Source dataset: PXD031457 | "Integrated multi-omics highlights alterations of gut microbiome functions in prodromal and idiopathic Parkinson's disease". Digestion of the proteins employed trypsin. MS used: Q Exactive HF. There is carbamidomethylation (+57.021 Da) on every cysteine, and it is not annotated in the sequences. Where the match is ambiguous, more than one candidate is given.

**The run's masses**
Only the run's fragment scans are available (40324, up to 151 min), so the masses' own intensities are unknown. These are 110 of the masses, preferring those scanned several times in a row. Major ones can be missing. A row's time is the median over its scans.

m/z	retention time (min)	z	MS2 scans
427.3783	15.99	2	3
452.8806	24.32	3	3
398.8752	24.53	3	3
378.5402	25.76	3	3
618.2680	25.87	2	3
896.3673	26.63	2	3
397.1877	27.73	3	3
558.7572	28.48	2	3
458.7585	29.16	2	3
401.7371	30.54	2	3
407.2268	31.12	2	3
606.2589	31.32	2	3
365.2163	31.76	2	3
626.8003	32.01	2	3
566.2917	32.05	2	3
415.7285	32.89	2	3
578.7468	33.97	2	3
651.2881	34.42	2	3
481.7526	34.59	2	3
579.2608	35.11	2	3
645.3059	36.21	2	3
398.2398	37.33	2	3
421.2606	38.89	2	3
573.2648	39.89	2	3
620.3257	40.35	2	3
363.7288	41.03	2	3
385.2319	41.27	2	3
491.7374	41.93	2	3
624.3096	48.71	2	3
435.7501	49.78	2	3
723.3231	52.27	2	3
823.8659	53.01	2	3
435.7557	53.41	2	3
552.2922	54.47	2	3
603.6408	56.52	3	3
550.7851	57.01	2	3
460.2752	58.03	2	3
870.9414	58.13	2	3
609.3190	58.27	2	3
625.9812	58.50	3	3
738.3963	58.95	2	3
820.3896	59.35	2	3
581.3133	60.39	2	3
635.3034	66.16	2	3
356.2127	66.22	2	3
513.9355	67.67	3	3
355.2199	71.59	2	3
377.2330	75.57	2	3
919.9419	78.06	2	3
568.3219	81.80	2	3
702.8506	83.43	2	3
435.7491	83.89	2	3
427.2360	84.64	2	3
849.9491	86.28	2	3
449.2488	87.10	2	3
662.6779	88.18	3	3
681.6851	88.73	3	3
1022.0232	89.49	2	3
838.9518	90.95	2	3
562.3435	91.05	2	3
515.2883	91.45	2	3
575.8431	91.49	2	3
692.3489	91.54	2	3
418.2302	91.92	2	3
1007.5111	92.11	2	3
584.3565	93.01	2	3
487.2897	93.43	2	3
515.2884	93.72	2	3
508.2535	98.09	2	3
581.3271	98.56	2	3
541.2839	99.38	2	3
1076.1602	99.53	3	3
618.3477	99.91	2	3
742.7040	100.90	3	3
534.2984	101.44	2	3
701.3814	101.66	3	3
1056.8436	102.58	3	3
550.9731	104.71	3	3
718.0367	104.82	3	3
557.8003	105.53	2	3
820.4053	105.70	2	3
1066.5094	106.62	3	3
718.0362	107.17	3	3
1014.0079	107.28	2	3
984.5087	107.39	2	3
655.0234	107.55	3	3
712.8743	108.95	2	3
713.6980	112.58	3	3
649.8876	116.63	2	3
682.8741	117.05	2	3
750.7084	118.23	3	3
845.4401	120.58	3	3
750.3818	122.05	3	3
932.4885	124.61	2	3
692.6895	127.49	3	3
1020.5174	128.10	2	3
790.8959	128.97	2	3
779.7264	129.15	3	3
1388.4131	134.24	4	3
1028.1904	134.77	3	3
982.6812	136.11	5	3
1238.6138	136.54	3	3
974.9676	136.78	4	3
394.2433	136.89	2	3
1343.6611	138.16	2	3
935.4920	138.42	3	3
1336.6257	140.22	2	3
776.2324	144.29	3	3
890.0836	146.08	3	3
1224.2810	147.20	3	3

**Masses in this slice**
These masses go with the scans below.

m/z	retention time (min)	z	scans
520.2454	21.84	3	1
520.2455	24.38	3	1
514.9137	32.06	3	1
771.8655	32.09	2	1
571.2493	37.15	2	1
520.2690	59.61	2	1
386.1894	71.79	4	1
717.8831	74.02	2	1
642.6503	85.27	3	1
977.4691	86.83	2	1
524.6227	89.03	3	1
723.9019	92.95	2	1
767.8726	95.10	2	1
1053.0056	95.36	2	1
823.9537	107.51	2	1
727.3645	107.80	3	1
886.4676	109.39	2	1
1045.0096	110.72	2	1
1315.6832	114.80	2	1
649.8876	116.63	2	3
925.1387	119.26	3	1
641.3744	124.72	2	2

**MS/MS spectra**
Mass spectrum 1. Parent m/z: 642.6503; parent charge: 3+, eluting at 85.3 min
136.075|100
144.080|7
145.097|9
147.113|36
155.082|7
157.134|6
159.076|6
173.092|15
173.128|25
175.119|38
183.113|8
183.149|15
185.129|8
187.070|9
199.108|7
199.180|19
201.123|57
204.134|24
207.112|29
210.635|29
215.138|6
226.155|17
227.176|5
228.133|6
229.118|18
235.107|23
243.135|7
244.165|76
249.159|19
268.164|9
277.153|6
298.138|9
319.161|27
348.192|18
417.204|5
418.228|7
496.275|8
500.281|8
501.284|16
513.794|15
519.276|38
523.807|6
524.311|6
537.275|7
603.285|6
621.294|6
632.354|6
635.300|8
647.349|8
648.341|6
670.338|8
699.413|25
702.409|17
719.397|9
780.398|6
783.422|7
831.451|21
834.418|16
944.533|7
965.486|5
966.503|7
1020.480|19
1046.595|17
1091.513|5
Sequence: YALADTVTAGEDSITVDGK (prob. 0.99)
Peak labels: imm(Y) = 136.075 | y1 = 147.113 | y2 = 204.134 | a2 = 207.112 | b2 = 235.107 | y3 = 319.161 | b3 = 348.192 | internal DTVT = 417.204 | y4 = 418.228 | y5 = 519.276 | y6 = 632.354 | b6 = 635.300 | y7 = 719.397 | y8 = 834.418 | y10 = 1020.480 | y11 = 1091.513

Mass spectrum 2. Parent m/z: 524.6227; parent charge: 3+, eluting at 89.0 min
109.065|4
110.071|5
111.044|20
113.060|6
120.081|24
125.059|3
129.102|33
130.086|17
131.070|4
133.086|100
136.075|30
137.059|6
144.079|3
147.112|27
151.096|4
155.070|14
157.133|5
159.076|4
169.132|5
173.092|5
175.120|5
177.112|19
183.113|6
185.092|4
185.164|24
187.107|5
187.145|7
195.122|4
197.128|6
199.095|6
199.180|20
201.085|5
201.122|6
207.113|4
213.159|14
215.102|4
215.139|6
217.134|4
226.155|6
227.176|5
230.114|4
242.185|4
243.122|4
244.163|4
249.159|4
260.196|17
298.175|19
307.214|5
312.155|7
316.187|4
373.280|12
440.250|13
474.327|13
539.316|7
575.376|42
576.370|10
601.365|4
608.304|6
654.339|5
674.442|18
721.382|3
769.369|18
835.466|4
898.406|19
Sequence: KPVDVDDEVTTLLK (prob. 0.99)
Peak labels: y1-H2O = 129.102 | y1-NH3 = 130.086 | y1 = 147.112 | y3^2 = 187.145 | b2 = 226.155 | y2-H2O = 242.185 | y2 = 260.196 | internal TTL-H2O = 298.175 | b3-H2O = 307.214 | internal PVD = 312.155 | internal TTL = 316.187 | y3 = 373.280 | b4 = 440.250 | y4 = 474.327 | b5 = 539.316 | y5 = 575.376 | y5 iso1 = 576.370 | b6 = 654.339 | y6 = 674.442 | b7 = 769.369 | b8 = 898.406

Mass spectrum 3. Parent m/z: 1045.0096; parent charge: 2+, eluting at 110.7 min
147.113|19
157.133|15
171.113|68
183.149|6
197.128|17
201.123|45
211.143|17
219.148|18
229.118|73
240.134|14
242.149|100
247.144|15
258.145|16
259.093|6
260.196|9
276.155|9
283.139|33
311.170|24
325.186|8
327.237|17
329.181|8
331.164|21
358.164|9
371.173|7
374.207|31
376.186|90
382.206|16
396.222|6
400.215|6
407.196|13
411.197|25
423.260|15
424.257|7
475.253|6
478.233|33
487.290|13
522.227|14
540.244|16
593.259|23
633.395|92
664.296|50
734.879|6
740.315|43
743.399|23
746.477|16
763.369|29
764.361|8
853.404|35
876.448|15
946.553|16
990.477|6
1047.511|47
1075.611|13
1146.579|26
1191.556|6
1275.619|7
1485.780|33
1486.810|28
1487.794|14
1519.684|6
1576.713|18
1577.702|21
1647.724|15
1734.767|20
Sequence: VAAISAGDEEVGNLVADAMEK (prob. 0.99)
Peak labels: y1 = 147.113 | b2 = 171.113 | b3 = 242.149 | y2-H2O = 258.145 | y2 = 276.155 | internal ISAG = 329.181 | internal EEV = 358.164 | y3 = 407.196 | b5-H2O = 424.257 | y4 = 478.233 | y5 = 593.259 | y6 = 664.296 | y7 = 763.369 | y7 iso1 = 764.361 | y8 = 876.448 | y10 = 1047.511 | y11 = 1146.579 | y12 = 1275.619 | y14 = 1519.684 | y15 = 1576.713 | y15 iso1 = 1577.702 | y17 = 1734.767

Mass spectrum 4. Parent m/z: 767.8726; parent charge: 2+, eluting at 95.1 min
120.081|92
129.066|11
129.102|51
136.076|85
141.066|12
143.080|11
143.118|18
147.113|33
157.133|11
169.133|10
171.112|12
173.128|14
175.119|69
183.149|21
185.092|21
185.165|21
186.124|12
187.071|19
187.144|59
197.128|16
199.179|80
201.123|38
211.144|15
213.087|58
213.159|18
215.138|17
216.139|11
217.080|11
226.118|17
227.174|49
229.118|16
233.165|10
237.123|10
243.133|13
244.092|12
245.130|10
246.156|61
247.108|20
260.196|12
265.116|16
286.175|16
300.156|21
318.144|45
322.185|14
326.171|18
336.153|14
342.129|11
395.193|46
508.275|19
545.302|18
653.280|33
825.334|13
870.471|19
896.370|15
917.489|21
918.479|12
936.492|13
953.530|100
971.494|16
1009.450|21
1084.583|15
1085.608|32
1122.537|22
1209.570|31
Sequence: DPISIIAGDYEDAR (prob. 0.99)
Peak labels: imm(Y) = 136.076 | y1 = 175.119 | a2 = 185.092 | b2 = 213.087 | internal AGD = 244.092 | y2 = 246.156 | b3 = 326.171 | b4-H2O = 395.193 | b5-H2O = 508.275 | y5 = 653.280 | y7 = 825.334 | y8 = 896.370 | y9 = 1009.450 | y10 = 1122.537 | y11 = 1209.570

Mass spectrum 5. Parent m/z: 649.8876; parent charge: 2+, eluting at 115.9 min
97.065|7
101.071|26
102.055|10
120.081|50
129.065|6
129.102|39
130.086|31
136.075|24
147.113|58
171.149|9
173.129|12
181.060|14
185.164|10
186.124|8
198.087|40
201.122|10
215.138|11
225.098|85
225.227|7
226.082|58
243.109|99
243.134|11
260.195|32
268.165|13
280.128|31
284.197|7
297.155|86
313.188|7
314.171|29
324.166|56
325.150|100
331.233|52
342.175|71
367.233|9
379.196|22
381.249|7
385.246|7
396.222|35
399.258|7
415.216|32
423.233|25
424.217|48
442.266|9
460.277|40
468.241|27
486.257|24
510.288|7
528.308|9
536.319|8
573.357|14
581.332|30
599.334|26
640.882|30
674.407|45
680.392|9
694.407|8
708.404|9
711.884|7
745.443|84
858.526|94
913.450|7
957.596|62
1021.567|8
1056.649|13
Sequence: QNVVLATIEALK (prob. 0.99)
Peak labels: a1 = 101.071 | imm(E) = 102.055 | y1-H2O = 129.102 | y1-NH3 = 130.086 | y1 = 147.113 | internal TI = 215.138 | b2-H2O = 225.098 | b2-NH3 = 226.082 | b2 = 243.109 | internal IE = 243.134 | y2 = 260.195 | internal VLA = 284.197 | internal NVV = 313.188 | internal IEA = 314.171 | b3-H2O = 324.166 | b3-NH3 = 325.150 | y3 = 331.233 | b3 = 342.175 | internal VLAT = 385.246 | internal LATI = 399.258 | internal ATIE = 415.216 | b4-H2O = 423.233 | b4-NH3 = 424.217 | y4-H2O = 442.266 | y4 = 460.277 | b5-H2O = 536.319 | y5 = 573.357 | precursor-H2O^2 = 640.882 | y6 = 674.407 | b7-H2O = 708.404 | y7 = 745.443 | y8 = 858.526 | y9 = 957.596 | b10-H2O = 1021.567

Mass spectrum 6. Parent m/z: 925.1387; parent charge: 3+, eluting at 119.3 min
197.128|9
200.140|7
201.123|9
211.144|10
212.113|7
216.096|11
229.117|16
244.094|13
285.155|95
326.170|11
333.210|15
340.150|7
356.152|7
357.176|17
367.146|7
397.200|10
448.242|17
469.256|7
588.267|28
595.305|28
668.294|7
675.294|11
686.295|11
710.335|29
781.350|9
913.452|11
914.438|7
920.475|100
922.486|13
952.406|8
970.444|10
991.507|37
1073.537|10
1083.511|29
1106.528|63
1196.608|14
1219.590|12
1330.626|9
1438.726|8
Sequence: GVQIGGPSGGCLILDQLDAPLDFDSVK with an M+2 precursor (prob. 0.90)
Peak labels: internal LD-CO = 201.123 | internal PL = 211.144 | internal DQ-CO = 216.096 | internal LD = 229.117 | internal DQ = 244.094 | b3 = 285.155 | internal PLD = 326.170 | y3 = 333.210 | internal LDQ = 357.176 | y4 = 448.242 | internal PLDFD = 588.267 | y5 = 595.305 | internal PLDFDS = 675.294 | y6 = 710.335 | y8 = 920.475 | b11-H2O = 952.406 | b11 = 970.444 | y9 = 991.507 | y20-NH3^2 = 1073.537 | b12 = 1083.511 | y10 = 1106.528 | b13 = 1196.608 | y11 = 1219.590 | y12-NH3 = 1330.626

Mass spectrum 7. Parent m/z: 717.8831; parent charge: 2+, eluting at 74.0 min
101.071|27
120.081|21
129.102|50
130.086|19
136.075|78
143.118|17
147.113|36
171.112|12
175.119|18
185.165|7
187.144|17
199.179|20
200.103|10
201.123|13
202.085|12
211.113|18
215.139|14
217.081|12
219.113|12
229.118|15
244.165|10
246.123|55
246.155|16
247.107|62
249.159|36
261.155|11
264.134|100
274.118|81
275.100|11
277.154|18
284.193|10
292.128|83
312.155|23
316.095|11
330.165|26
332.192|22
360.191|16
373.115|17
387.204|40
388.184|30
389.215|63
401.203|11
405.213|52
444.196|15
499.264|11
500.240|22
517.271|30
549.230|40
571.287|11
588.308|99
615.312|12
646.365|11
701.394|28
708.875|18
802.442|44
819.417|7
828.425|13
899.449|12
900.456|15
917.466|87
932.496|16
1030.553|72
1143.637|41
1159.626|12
Sequence: QYIIDTIAQGGQK (prob. 0.99)
Peak labels: a1 = 101.071 | y1-H2O = 129.102 | y1-NH3 = 130.086 | imm(Y) = 136.075 | y1 = 147.113 | internal TI-CO = 187.144 | internal AQ = 200.103 | internal ID-CO = 201.123 | internal TI = 215.139 | internal DT = 217.081 | internal ID = 229.118 | internal YI-CO = 249.159 | a2 = 264.134 | b2-H2O = 274.118 | b2-NH3 = 275.100 | internal YI = 277.154 | b2 = 292.128 | internal IDT-H2O = 312.155 | internal IDT = 330.165 | y3 = 332.192 | b3-H2O = 387.204 | b3-NH3 = 388.184 | y4 = 389.215 | internal DTIA = 401.203 | b3 = 405.213 | y5 = 517.271 | y6-NH3 = 571.287 | y6 = 588.308 | b5-H2O = 615.312 | y7 = 701.394 | precursor-H2O^2 = 708.875 | y8 = 802.442 | y9 = 917.466 | y10 = 1030.553 | y11 = 1143.637

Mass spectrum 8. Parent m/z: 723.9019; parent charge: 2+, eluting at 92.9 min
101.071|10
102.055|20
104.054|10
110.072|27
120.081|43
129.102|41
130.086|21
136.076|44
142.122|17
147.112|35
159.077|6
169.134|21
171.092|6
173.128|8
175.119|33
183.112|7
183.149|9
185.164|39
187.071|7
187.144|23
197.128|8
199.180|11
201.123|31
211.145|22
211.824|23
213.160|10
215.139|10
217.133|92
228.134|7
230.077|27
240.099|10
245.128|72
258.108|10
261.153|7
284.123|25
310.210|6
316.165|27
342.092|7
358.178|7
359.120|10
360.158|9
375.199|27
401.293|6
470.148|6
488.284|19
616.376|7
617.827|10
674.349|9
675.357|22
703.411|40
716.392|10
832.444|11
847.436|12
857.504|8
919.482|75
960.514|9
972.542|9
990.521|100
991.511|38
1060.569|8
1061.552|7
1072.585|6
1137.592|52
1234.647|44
Sequence: VLPFASESSQLIR (prob. 0.99)
Peak labels: imm(Q) = 101.071 | imm(E) = 102.055 | imm(F) = 120.081 | y1 = 175.119 | a2 = 185.164 | b2 = 213.160 | b3 = 310.210 | internal PFA = 316.165 | y3 = 401.293 | y5 = 616.376 | y11^2 = 617.827 | y6 = 703.411 | y7 = 832.444 | y8 = 919.482 | y9 = 990.521 | y9 iso1 = 991.511 | y10 = 1137.592 | y11 = 1234.647
Looks chimeric with: DNEQLMDLLNNK, 2+, precursor 723.85. Ions: y1 = 147.112 | b2 = 230.077 | y2 = 261.153 | b3 = 359.120 | y3 = 375.199 | y4 = 488.284 | y6 = 716.392 | y7 = 847.436 | y8 = 960.514

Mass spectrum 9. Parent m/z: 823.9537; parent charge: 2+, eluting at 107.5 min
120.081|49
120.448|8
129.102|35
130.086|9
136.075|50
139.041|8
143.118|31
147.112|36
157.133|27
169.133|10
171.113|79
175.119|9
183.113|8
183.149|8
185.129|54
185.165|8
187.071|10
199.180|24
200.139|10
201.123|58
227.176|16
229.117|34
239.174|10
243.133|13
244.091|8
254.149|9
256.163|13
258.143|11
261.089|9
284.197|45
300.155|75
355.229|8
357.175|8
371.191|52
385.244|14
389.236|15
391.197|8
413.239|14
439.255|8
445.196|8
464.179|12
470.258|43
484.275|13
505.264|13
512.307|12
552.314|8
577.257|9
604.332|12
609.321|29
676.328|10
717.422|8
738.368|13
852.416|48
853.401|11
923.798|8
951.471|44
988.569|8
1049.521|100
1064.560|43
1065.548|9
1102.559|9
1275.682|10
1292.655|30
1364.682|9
Sequence: VAIADILVNEGYIEK (prob. 0.99)
Peak labels: y1-H2O = 129.102 | y1-NH3 = 130.086 | imm(Y) = 136.075 | a2 = 143.118 | y1 = 147.112 | b2 = 171.113 | internal AIA = 256.163 | y2-H2O = 258.143 | b3 = 284.197 | internal IAD = 300.155 | b4 = 355.229 | internal AIAD = 371.191 | y3 = 389.236 | internal IADI = 413.239 | internal NEGY = 464.179 | b5 = 470.258 | y5 = 609.321 | y6 = 738.368 | y7 = 852.416 | y8 = 951.471 | y9 = 1064.560 | y9 iso1 = 1065.548 | y11 = 1292.655

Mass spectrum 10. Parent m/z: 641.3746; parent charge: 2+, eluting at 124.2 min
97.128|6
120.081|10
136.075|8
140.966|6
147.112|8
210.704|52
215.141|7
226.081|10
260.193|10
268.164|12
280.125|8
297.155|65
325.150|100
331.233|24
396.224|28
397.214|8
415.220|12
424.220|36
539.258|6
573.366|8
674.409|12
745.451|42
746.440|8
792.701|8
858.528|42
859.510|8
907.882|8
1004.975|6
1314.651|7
Compared with scan 5, this peptide measures about 17.03 Da lighter. Recurring here: scan 5's y1, y2, y3, y5, y6, y7 and y8. Shifted by that mass: that scan's b2 to 226.081, b3 to 325.150.
Sequence: (pyro)-QNVVLATIEALK (prob. 0.99)
Peak labels: y1 = 147.112 | internal TI = 215.141 | b2 = 226.081 | y2 = 260.193 | a3 = 297.155 | b3 = 325.150 | y3 = 331.233 | a4 = 396.224 | internal ATIE = 415.220 | b4 = 424.220 | y5 = 573.366 | y6 = 674.409 | y7 = 745.451 | y8 = 858.528

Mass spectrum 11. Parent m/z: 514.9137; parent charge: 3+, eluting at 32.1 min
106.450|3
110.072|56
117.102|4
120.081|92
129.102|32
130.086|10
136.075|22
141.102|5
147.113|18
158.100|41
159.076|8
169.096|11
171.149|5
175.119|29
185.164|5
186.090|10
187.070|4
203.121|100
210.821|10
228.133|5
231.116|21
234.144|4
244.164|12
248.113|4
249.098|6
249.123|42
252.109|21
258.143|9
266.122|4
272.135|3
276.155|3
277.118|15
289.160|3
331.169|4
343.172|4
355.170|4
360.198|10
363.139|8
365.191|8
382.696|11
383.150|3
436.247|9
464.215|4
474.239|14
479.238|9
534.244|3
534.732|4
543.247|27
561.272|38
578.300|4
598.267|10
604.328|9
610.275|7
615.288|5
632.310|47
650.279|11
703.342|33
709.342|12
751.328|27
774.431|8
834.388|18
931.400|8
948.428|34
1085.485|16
Sequence: MVVQHNMAASNANR (prob. 0.99)
Peak labels: imm(H) = 110.072 | internal AS = 159.076 | y1 = 175.119 | internal NA = 186.090 | a2 = 203.121 | internal VQ = 228.133 | b2 = 231.116 | internal HN = 252.109 | internal QH = 266.122 | y2-NH3 = 272.135 | y2 = 289.160 | y3-NH3 = 343.172 | b6^2 = 355.170 | y3 = 360.198 | internal VQH = 365.191 | internal HNM = 383.150 | y4 = 474.239 | internal VQHN = 479.238 | y10-H2O^2 = 534.244 | y10-NH3^2 = 534.732 | y10^2 = 543.247 | y5 = 561.272 | y11-H2O^2 = 598.267 | y6-NH3 = 615.288 | y6 = 632.310 | y7 = 703.342 | b6 = 709.342 | y8 = 834.388 | y9-NH3 = 931.400 | y9 = 948.428 | y10 = 1085.485

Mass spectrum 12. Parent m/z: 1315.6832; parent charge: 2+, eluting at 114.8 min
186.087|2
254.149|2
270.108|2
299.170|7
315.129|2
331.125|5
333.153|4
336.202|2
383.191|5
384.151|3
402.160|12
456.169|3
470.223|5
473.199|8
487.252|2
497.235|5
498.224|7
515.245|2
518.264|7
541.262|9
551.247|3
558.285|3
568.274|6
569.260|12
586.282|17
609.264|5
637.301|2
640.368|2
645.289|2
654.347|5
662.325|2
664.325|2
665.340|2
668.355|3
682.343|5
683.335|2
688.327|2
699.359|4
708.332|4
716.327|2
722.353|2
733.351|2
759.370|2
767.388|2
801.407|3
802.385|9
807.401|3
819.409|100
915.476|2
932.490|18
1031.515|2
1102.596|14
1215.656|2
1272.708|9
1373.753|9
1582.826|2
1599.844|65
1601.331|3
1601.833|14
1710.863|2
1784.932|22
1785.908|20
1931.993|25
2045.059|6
Sequence: IASENAIFGQPETGLGIIPGFGGTQR (prob. 0.99)
Peak labels: internal NA = 186.087 | b3-H2O = 254.149 | internal NAI = 299.170 | internal ENA = 315.129 | internal SEN = 331.125 | internal FGQ = 333.153 | b4-H2O = 383.191 | internal ASEN = 402.160 | a5 = 487.252 | b5-H2O = 497.235 | b5-NH3 = 498.224 | b5 = 515.245 | y5 = 518.264 | a6 = 558.285 | b6-H2O = 568.274 | b6-NH3 = 569.260 | b6 = 586.282 | y6 = 665.340 | b7-NH3 = 682.343 | b7-NH3 iso1 = 683.335 | b7 = 699.359 | y7 = 722.353 | y8-H2O = 801.407 | y8-NH3 = 802.385 | y8 = 819.409 | y9-NH3 = 915.476 | y9 = 932.490 | b10 = 1031.515 | y11 = 1102.596 | y13 = 1272.708 | y14 = 1373.753 | y16-NH3 = 1582.826 | y16 = 1599.844 | y17-NH3 = 1710.863 | y18 = 1784.932 | y18 iso1 = 1785.908 | y19 = 1931.993 | y20 = 2045.059

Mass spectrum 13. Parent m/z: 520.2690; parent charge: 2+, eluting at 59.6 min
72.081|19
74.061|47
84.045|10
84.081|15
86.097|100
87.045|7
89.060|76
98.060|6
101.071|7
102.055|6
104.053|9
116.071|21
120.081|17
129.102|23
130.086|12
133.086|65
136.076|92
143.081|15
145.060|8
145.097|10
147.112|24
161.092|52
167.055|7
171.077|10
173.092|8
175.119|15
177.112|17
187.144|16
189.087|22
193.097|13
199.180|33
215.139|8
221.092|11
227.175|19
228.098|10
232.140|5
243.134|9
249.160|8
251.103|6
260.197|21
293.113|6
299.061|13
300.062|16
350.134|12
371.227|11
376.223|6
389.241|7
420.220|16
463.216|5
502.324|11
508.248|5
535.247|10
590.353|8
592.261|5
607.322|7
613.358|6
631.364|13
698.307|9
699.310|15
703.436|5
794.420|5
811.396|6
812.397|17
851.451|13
Sequence: TSGYELELK (prob. 0.99)
Peak labels: a1 = 74.061 | imm(E-H2O) = 84.045 | imm(K-NH3) = 84.081 | imm(L/I) = 86.097 | imm(E) = 102.055 | y1-H2O = 129.102 | y1-NH3 = 130.086 | imm(Y) = 136.076 | internal SG = 145.060 | y1 = 147.112 | a2 = 161.092 | b2-H2O = 171.077 | b2 = 189.087 | internal GY-CO = 193.097 | internal EL-CO = 215.139 | internal GY = 221.092 | b3-H2O = 228.098 | internal EL = 243.134 | y2 = 260.197 | internal YE = 293.113 | internal GYE = 350.134 | y3-H2O = 371.227 | y3 = 389.241 | internal GYEL = 463.216 | y4 = 502.324 | internal YELE = 535.247 | y5-H2O = 613.358 | y5 = 631.364 | y6 = 794.420 | y7 = 851.451

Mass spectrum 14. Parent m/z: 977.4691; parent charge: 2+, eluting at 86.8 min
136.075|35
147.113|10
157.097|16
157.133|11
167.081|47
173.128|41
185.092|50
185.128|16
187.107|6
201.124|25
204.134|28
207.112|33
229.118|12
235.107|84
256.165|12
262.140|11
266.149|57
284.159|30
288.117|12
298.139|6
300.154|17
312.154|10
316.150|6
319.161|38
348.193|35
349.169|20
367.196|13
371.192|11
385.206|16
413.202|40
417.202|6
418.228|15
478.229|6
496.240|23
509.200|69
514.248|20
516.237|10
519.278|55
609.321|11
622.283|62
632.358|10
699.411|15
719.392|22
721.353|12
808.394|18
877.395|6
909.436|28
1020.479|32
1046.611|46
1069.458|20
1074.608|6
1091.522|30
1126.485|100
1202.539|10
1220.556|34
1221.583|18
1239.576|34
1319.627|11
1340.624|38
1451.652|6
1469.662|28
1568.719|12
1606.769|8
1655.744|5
Against scan 1, this peptide measures about 27.99 Da heavier. Recurring here: scan 1's y2, y3, y4, y5, y6, y7, y10 and y11.
Sequence: YALADTVT(fo)AGEDSITVDGK (prob. 0.90)
Peak labels: imm(Y) = 136.075 | y1 = 147.113 | y2-NH3 = 187.107 | y2 = 204.134 | a2 = 207.112 | b2 = 235.107 | internal ALA = 256.165 | internal ADT = 288.117 | internal DTV-H2O = 298.139 | internal LAD = 300.154 | internal DTV = 316.150 | y3 = 319.161 | b3 = 348.193 | internal ALAD = 371.192 | internal DSIT = 417.202 | y4 = 418.228 | b5-H2O = 516.237 | y5 = 519.278 | y6 = 632.358 | y7 = 719.392 | y10 = 1020.479 | y11 = 1091.522 | y12-H2O = 1202.539 | y12 = 1220.556 | y13 = 1319.627
Looks chimeric with: SLPSVETLGCTSVICSDK, 2+, precursor 976.97. Ions: b2 = 201.124 | y2 = 262.140 | y3 = 349.169 | b4 = 385.206 | y4 = 509.200 | y5 = 622.283 | y6 = 721.353 | y7 = 808.394 | y8 = 909.436 | y9 = 1069.458 | y10 = 1126.485 | y11 = 1239.576 | y12 = 1340.624 | y13 = 1469.662 | y14 = 1568.719 | y15 = 1655.744

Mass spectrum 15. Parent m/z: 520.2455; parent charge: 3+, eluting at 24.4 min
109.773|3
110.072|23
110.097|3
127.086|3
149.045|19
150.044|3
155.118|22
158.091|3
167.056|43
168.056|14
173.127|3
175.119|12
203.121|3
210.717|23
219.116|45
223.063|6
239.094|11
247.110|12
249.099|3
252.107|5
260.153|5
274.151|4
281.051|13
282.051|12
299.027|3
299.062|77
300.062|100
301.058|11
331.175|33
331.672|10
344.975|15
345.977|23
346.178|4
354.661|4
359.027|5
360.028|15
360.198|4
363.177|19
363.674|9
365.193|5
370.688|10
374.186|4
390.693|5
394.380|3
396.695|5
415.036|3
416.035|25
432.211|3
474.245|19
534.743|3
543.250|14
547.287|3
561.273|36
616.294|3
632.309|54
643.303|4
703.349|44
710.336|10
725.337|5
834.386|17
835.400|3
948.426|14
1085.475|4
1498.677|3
Relative to scan 11, the neutral mass is about 16.00 Da heavier. Shared peaks include scan 11's y1, y3, y5, y6, y7, y8 and y9. Shifted by that mass, divided by the ion's charge: that scan's b2 to 247.110, b6 to 725.337, b6^2 to 363.177.
Sequence: M(ox)VVQHNMAASNANR (prob. 0.99)
Peak labels: imm(H) = 110.072 | y1-NH3 = 158.091 | y1 = 175.119 | a2 = 219.116 | b2 = 247.110 | b3 = 346.178 | b6-NH3^2 = 354.661 | y3 = 360.198 | b6^2 = 363.177 | b6^2 iso1 = 363.674 | internal VQH = 365.193 | b10^2 = 543.250 | y5 = 561.273 | y6 = 632.309 | y7 = 703.349 | b6 = 725.337 | y8 = 834.386 | y8 iso1 = 835.400 | y9 = 948.426 | b10 = 1085.475

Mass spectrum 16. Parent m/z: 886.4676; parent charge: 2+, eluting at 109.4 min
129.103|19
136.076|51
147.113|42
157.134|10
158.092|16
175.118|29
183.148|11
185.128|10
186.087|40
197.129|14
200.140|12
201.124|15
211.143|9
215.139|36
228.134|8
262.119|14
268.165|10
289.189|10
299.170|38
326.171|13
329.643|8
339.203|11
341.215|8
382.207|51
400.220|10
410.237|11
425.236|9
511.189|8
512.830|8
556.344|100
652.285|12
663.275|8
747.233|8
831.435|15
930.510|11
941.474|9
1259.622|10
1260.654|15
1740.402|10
Sequence: NAITIAEEVSGMPGLAAK (prob. 0.99)
Peak labels: y1-H2O = 129.103 | y1 = 147.113 | internal AI-CO = 157.134 | a2 = 158.092 | internal AI = 185.128 | b2 = 186.087 | internal IT-H2O = 197.129 | y2-H2O = 200.140 | y2-NH3 = 201.124 | internal IT = 215.139 | internal PGL = 268.165 | y3 = 289.189 | b3 = 299.170 | internal PGLA = 339.203 | b4-H2O = 382.207 | b4 = 400.220 | internal PGLAA = 410.237 | y6 = 556.344 | y9 = 831.435 | y10 = 930.510 | b9 = 941.474 | y13 = 1259.622

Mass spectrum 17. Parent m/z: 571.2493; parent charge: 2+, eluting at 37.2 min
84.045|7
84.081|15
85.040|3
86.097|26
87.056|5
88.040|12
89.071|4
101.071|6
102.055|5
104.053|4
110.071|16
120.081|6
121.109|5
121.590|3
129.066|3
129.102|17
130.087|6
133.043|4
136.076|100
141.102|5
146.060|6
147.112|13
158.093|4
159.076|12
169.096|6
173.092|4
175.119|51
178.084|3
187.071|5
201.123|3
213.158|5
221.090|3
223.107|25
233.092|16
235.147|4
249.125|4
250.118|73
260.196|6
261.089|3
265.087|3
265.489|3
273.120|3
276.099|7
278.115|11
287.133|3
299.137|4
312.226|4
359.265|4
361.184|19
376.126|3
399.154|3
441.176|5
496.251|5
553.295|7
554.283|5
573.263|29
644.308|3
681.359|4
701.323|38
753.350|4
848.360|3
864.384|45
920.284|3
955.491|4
Sequence: NYYGAPDADR (prob. 0.99)
Peak labels: a1 = 87.056 | imm(D) = 88.040 | internal GA-CO = 101.071 | internal GA = 129.066 | imm(Y) = 136.076 | internal AP-CO = 141.102 | y1-NH3 = 158.093 | internal DA-CO = 159.076 | internal AP = 169.096 | y1 = 175.119 | internal DA = 187.071 | internal YG = 221.090 | a2 = 250.118 | b2-NH3 = 261.089 | y2-NH3 = 273.120 | b2 = 278.115 | y5^2 = 287.133 | y3 = 361.184 | internal PDAD = 399.154 | b3 = 441.176 | y5 = 573.263 | y6 = 644.308 | y7 = 701.323 | y8 = 864.384

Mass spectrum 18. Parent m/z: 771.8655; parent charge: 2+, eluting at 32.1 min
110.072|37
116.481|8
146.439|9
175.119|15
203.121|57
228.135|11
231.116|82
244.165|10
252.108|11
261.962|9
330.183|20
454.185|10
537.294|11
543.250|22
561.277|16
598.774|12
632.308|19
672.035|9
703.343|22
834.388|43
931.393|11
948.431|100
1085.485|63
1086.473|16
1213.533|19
Same neutral mass as scan 11, in a different charge state and at about the same time. Recurring here: that scan's y1, y5, y6, y7, y8, y9, y10 and y10^2.
Sequence: MVVQHNMAASNANR (prob. 0.99)
Peak labels: imm(H) = 110.072 | y1 = 175.119 | a2 = 203.121 | internal VQ = 228.135 | b2 = 231.116 | internal HN = 252.108 | b3 = 330.183 | internal HNMA = 454.185 | y10^2 = 543.250 | y5 = 561.277 | y11-NH3^2 = 598.774 | y6 = 632.308 | y7 = 703.343 | y8 = 834.388 | y9-NH3 = 931.393 | y9 = 948.431 | y10 = 1085.485 | y10 iso1 = 1086.473 | y11 = 1213.533

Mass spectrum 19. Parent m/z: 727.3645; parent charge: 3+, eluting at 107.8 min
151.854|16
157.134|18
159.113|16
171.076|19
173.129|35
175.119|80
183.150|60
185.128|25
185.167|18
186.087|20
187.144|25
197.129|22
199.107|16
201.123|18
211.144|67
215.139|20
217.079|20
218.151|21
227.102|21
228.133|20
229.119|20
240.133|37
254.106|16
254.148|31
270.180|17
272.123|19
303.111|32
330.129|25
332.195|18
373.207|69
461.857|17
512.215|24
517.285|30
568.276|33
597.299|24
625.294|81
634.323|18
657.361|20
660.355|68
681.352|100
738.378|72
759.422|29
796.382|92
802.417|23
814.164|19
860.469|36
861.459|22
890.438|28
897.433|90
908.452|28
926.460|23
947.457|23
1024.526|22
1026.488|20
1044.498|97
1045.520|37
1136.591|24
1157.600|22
Sequence: STADHIITSPLFTDLTYER (prob. 0.98)
Peak labels: b2-H2O = 171.076 | y1 = 175.119 | internal PL-CO = 183.150 | internal IT-CO = 187.144 | internal IT-H2O = 197.129 | internal DL-CO = 201.123 | internal PL = 211.144 | internal IT = 215.139 | internal TD = 217.079 | internal DL = 229.119 | b5 = 512.215 | y4 = 568.276 | a6 = 597.299 | b6 = 625.294 | y5 = 681.352 | b7 = 738.378 | y6 = 796.382 | y7 = 897.433 | b9-H2O = 908.452 | b9 = 926.460 | y8-H2O = 1026.488 | y8 = 1044.498 | b11 = 1136.591

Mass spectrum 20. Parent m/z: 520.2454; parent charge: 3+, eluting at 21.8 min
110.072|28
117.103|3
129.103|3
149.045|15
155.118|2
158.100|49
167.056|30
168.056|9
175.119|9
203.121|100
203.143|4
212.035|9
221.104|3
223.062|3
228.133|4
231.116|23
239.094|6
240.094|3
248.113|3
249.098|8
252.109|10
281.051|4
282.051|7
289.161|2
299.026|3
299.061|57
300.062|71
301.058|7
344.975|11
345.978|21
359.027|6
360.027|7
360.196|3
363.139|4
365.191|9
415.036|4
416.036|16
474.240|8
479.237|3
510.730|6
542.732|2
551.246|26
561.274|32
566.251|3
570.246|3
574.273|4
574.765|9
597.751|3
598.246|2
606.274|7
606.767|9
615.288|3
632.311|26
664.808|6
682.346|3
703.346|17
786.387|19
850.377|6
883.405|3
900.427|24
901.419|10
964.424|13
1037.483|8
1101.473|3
The same precursor as scan 15, but 3 min earlier. A modification may sit on another residue here, which would move the fragments between the two sites. Recurring here: that scan's y1, y3, y5, y6 and y7.
Sequence: MVVQHNM(ox)AASNANR (prob. 0.99)
Peak labels: imm(H) = 110.072 | y1 = 175.119 | a2 = 203.121 | b2 = 231.116 | y2 = 289.161 | y3 = 360.196 | internal VQH = 365.191 | y4 = 474.240 | internal VQHN = 479.237 | y10-NH3^2 = 542.732 | y10^2 = 551.246 | y5 = 561.274 | y11-H2O^2 = 606.274 | y11-NH3^2 = 606.767 | y6 = 632.311 | y12^2 = 664.808 | y7 = 703.346 | y8-CH4SO = 786.387 | y8 = 850.377 | y9-CH4SO = 900.427 | y9-CH4SO iso1 = 901.419 | y9 = 964.424 | y10-CH4SO = 1037.483 | y10 = 1101.473

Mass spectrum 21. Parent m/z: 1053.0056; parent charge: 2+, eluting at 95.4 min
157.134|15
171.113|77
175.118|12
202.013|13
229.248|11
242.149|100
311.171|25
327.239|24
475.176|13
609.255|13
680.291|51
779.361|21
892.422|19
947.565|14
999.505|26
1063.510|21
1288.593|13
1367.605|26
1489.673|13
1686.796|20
Relative to scan 3, this peptide measures about 15.99 Da heavier. Shared peaks include that scan's b2 and b3. Shifted by that mass: scan 3's y5 to 609.255, y6 to 680.291, y7 to 779.361, y10 to 1063.510.
Sequence: VAAISAGDEEVGNLVADAM(ox)EK (prob. 0.90)
Peak labels: b2 = 171.113 | b3 = 242.149 | y5 = 609.255 | y6 = 680.291 | y7 = 779.361 | y10-CH4SO = 999.505 | y10 = 1063.510 | y17-CH4SO = 1686.796

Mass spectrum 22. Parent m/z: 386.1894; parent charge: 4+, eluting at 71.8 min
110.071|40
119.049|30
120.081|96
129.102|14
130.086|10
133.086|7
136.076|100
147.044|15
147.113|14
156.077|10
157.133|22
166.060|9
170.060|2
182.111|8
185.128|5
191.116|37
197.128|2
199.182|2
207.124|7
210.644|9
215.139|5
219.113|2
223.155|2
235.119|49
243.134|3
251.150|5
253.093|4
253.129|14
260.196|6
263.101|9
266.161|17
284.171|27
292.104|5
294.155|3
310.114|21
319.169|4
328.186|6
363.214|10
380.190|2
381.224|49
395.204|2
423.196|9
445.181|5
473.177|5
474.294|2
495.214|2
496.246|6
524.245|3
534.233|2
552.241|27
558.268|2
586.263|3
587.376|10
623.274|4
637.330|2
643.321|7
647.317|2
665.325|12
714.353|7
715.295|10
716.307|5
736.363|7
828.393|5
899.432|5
Sequence: YGDHIELAFDPHK (prob. 0.99)
Peak labels: imm(H) = 110.071 | imm(F) = 120.081 | y1-H2O = 129.102 | y1-NH3 = 130.086 | imm(Y) = 136.076 | y1 = 147.113 | internal LA-CO = 157.133 | internal LA = 185.128 | y3^2 = 191.116 | internal PH-CO = 207.124 | internal IE-CO = 215.139 | internal AF = 219.113 | internal HI-CO = 223.155 | internal PH = 235.119 | internal IE = 243.134 | internal HI = 251.150 | internal DH = 253.093 | internal FD = 263.101 | y2-H2O = 266.161 | y2 = 284.171 | internal GDH = 310.114 | y3-H2O = 363.214 | internal HIE = 380.190 | y3 = 381.224 | internal GDHI = 423.196 | a4 = 445.181 | b4 = 473.177 | internal DHIE = 495.214 | y4 = 496.246 | a5 = 558.268 | b5 = 586.263 | y5 = 643.321 | y6 = 714.353 | b6 = 715.295 | b6 iso1 = 716.307 | b7 = 828.393 | b8 = 899.432

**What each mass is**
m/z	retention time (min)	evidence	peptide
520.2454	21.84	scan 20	MVVQHNM(ox)AASNANR
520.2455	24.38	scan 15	M(ox)VVQHNMAASNANR
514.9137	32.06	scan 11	MVVQHNMAASNANR
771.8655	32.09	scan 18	MVVQHNMAASNANR
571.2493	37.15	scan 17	NYYGAPDADR
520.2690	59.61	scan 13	TSGYELELK
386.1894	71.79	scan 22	YGDHIELAFDPHK
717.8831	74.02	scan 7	QYIIDTIAQGGQK
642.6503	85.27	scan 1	YALADTVTAGEDSITVDGK
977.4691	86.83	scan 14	YALADTVT(fo)AGEDSITVDGK
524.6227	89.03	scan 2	KPVDVDDEVTTLLK
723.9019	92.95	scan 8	VLPFASESSQLIR
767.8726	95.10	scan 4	DPISIIAGDYEDAR
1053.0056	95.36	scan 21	VAAISAGDEEVGNLVADAM(ox)EK
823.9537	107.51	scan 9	VAIADILVNEGYIEK
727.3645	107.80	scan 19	STADHIITSPLFTDLTYER
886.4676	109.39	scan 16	NAITIAEEVSGMPGLAAK
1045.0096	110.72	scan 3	VAAISAGDEEVGNLVADAMEK
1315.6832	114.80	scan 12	IASENAIFGQPETGLGIIPGFGGTQR
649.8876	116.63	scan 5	QNVVLATIEALK
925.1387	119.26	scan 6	GVQIGGPSGGCLILDQLDAPLDFDSVK with an M+2 precursor
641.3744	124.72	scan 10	(pyro)-QNVVLATIEALK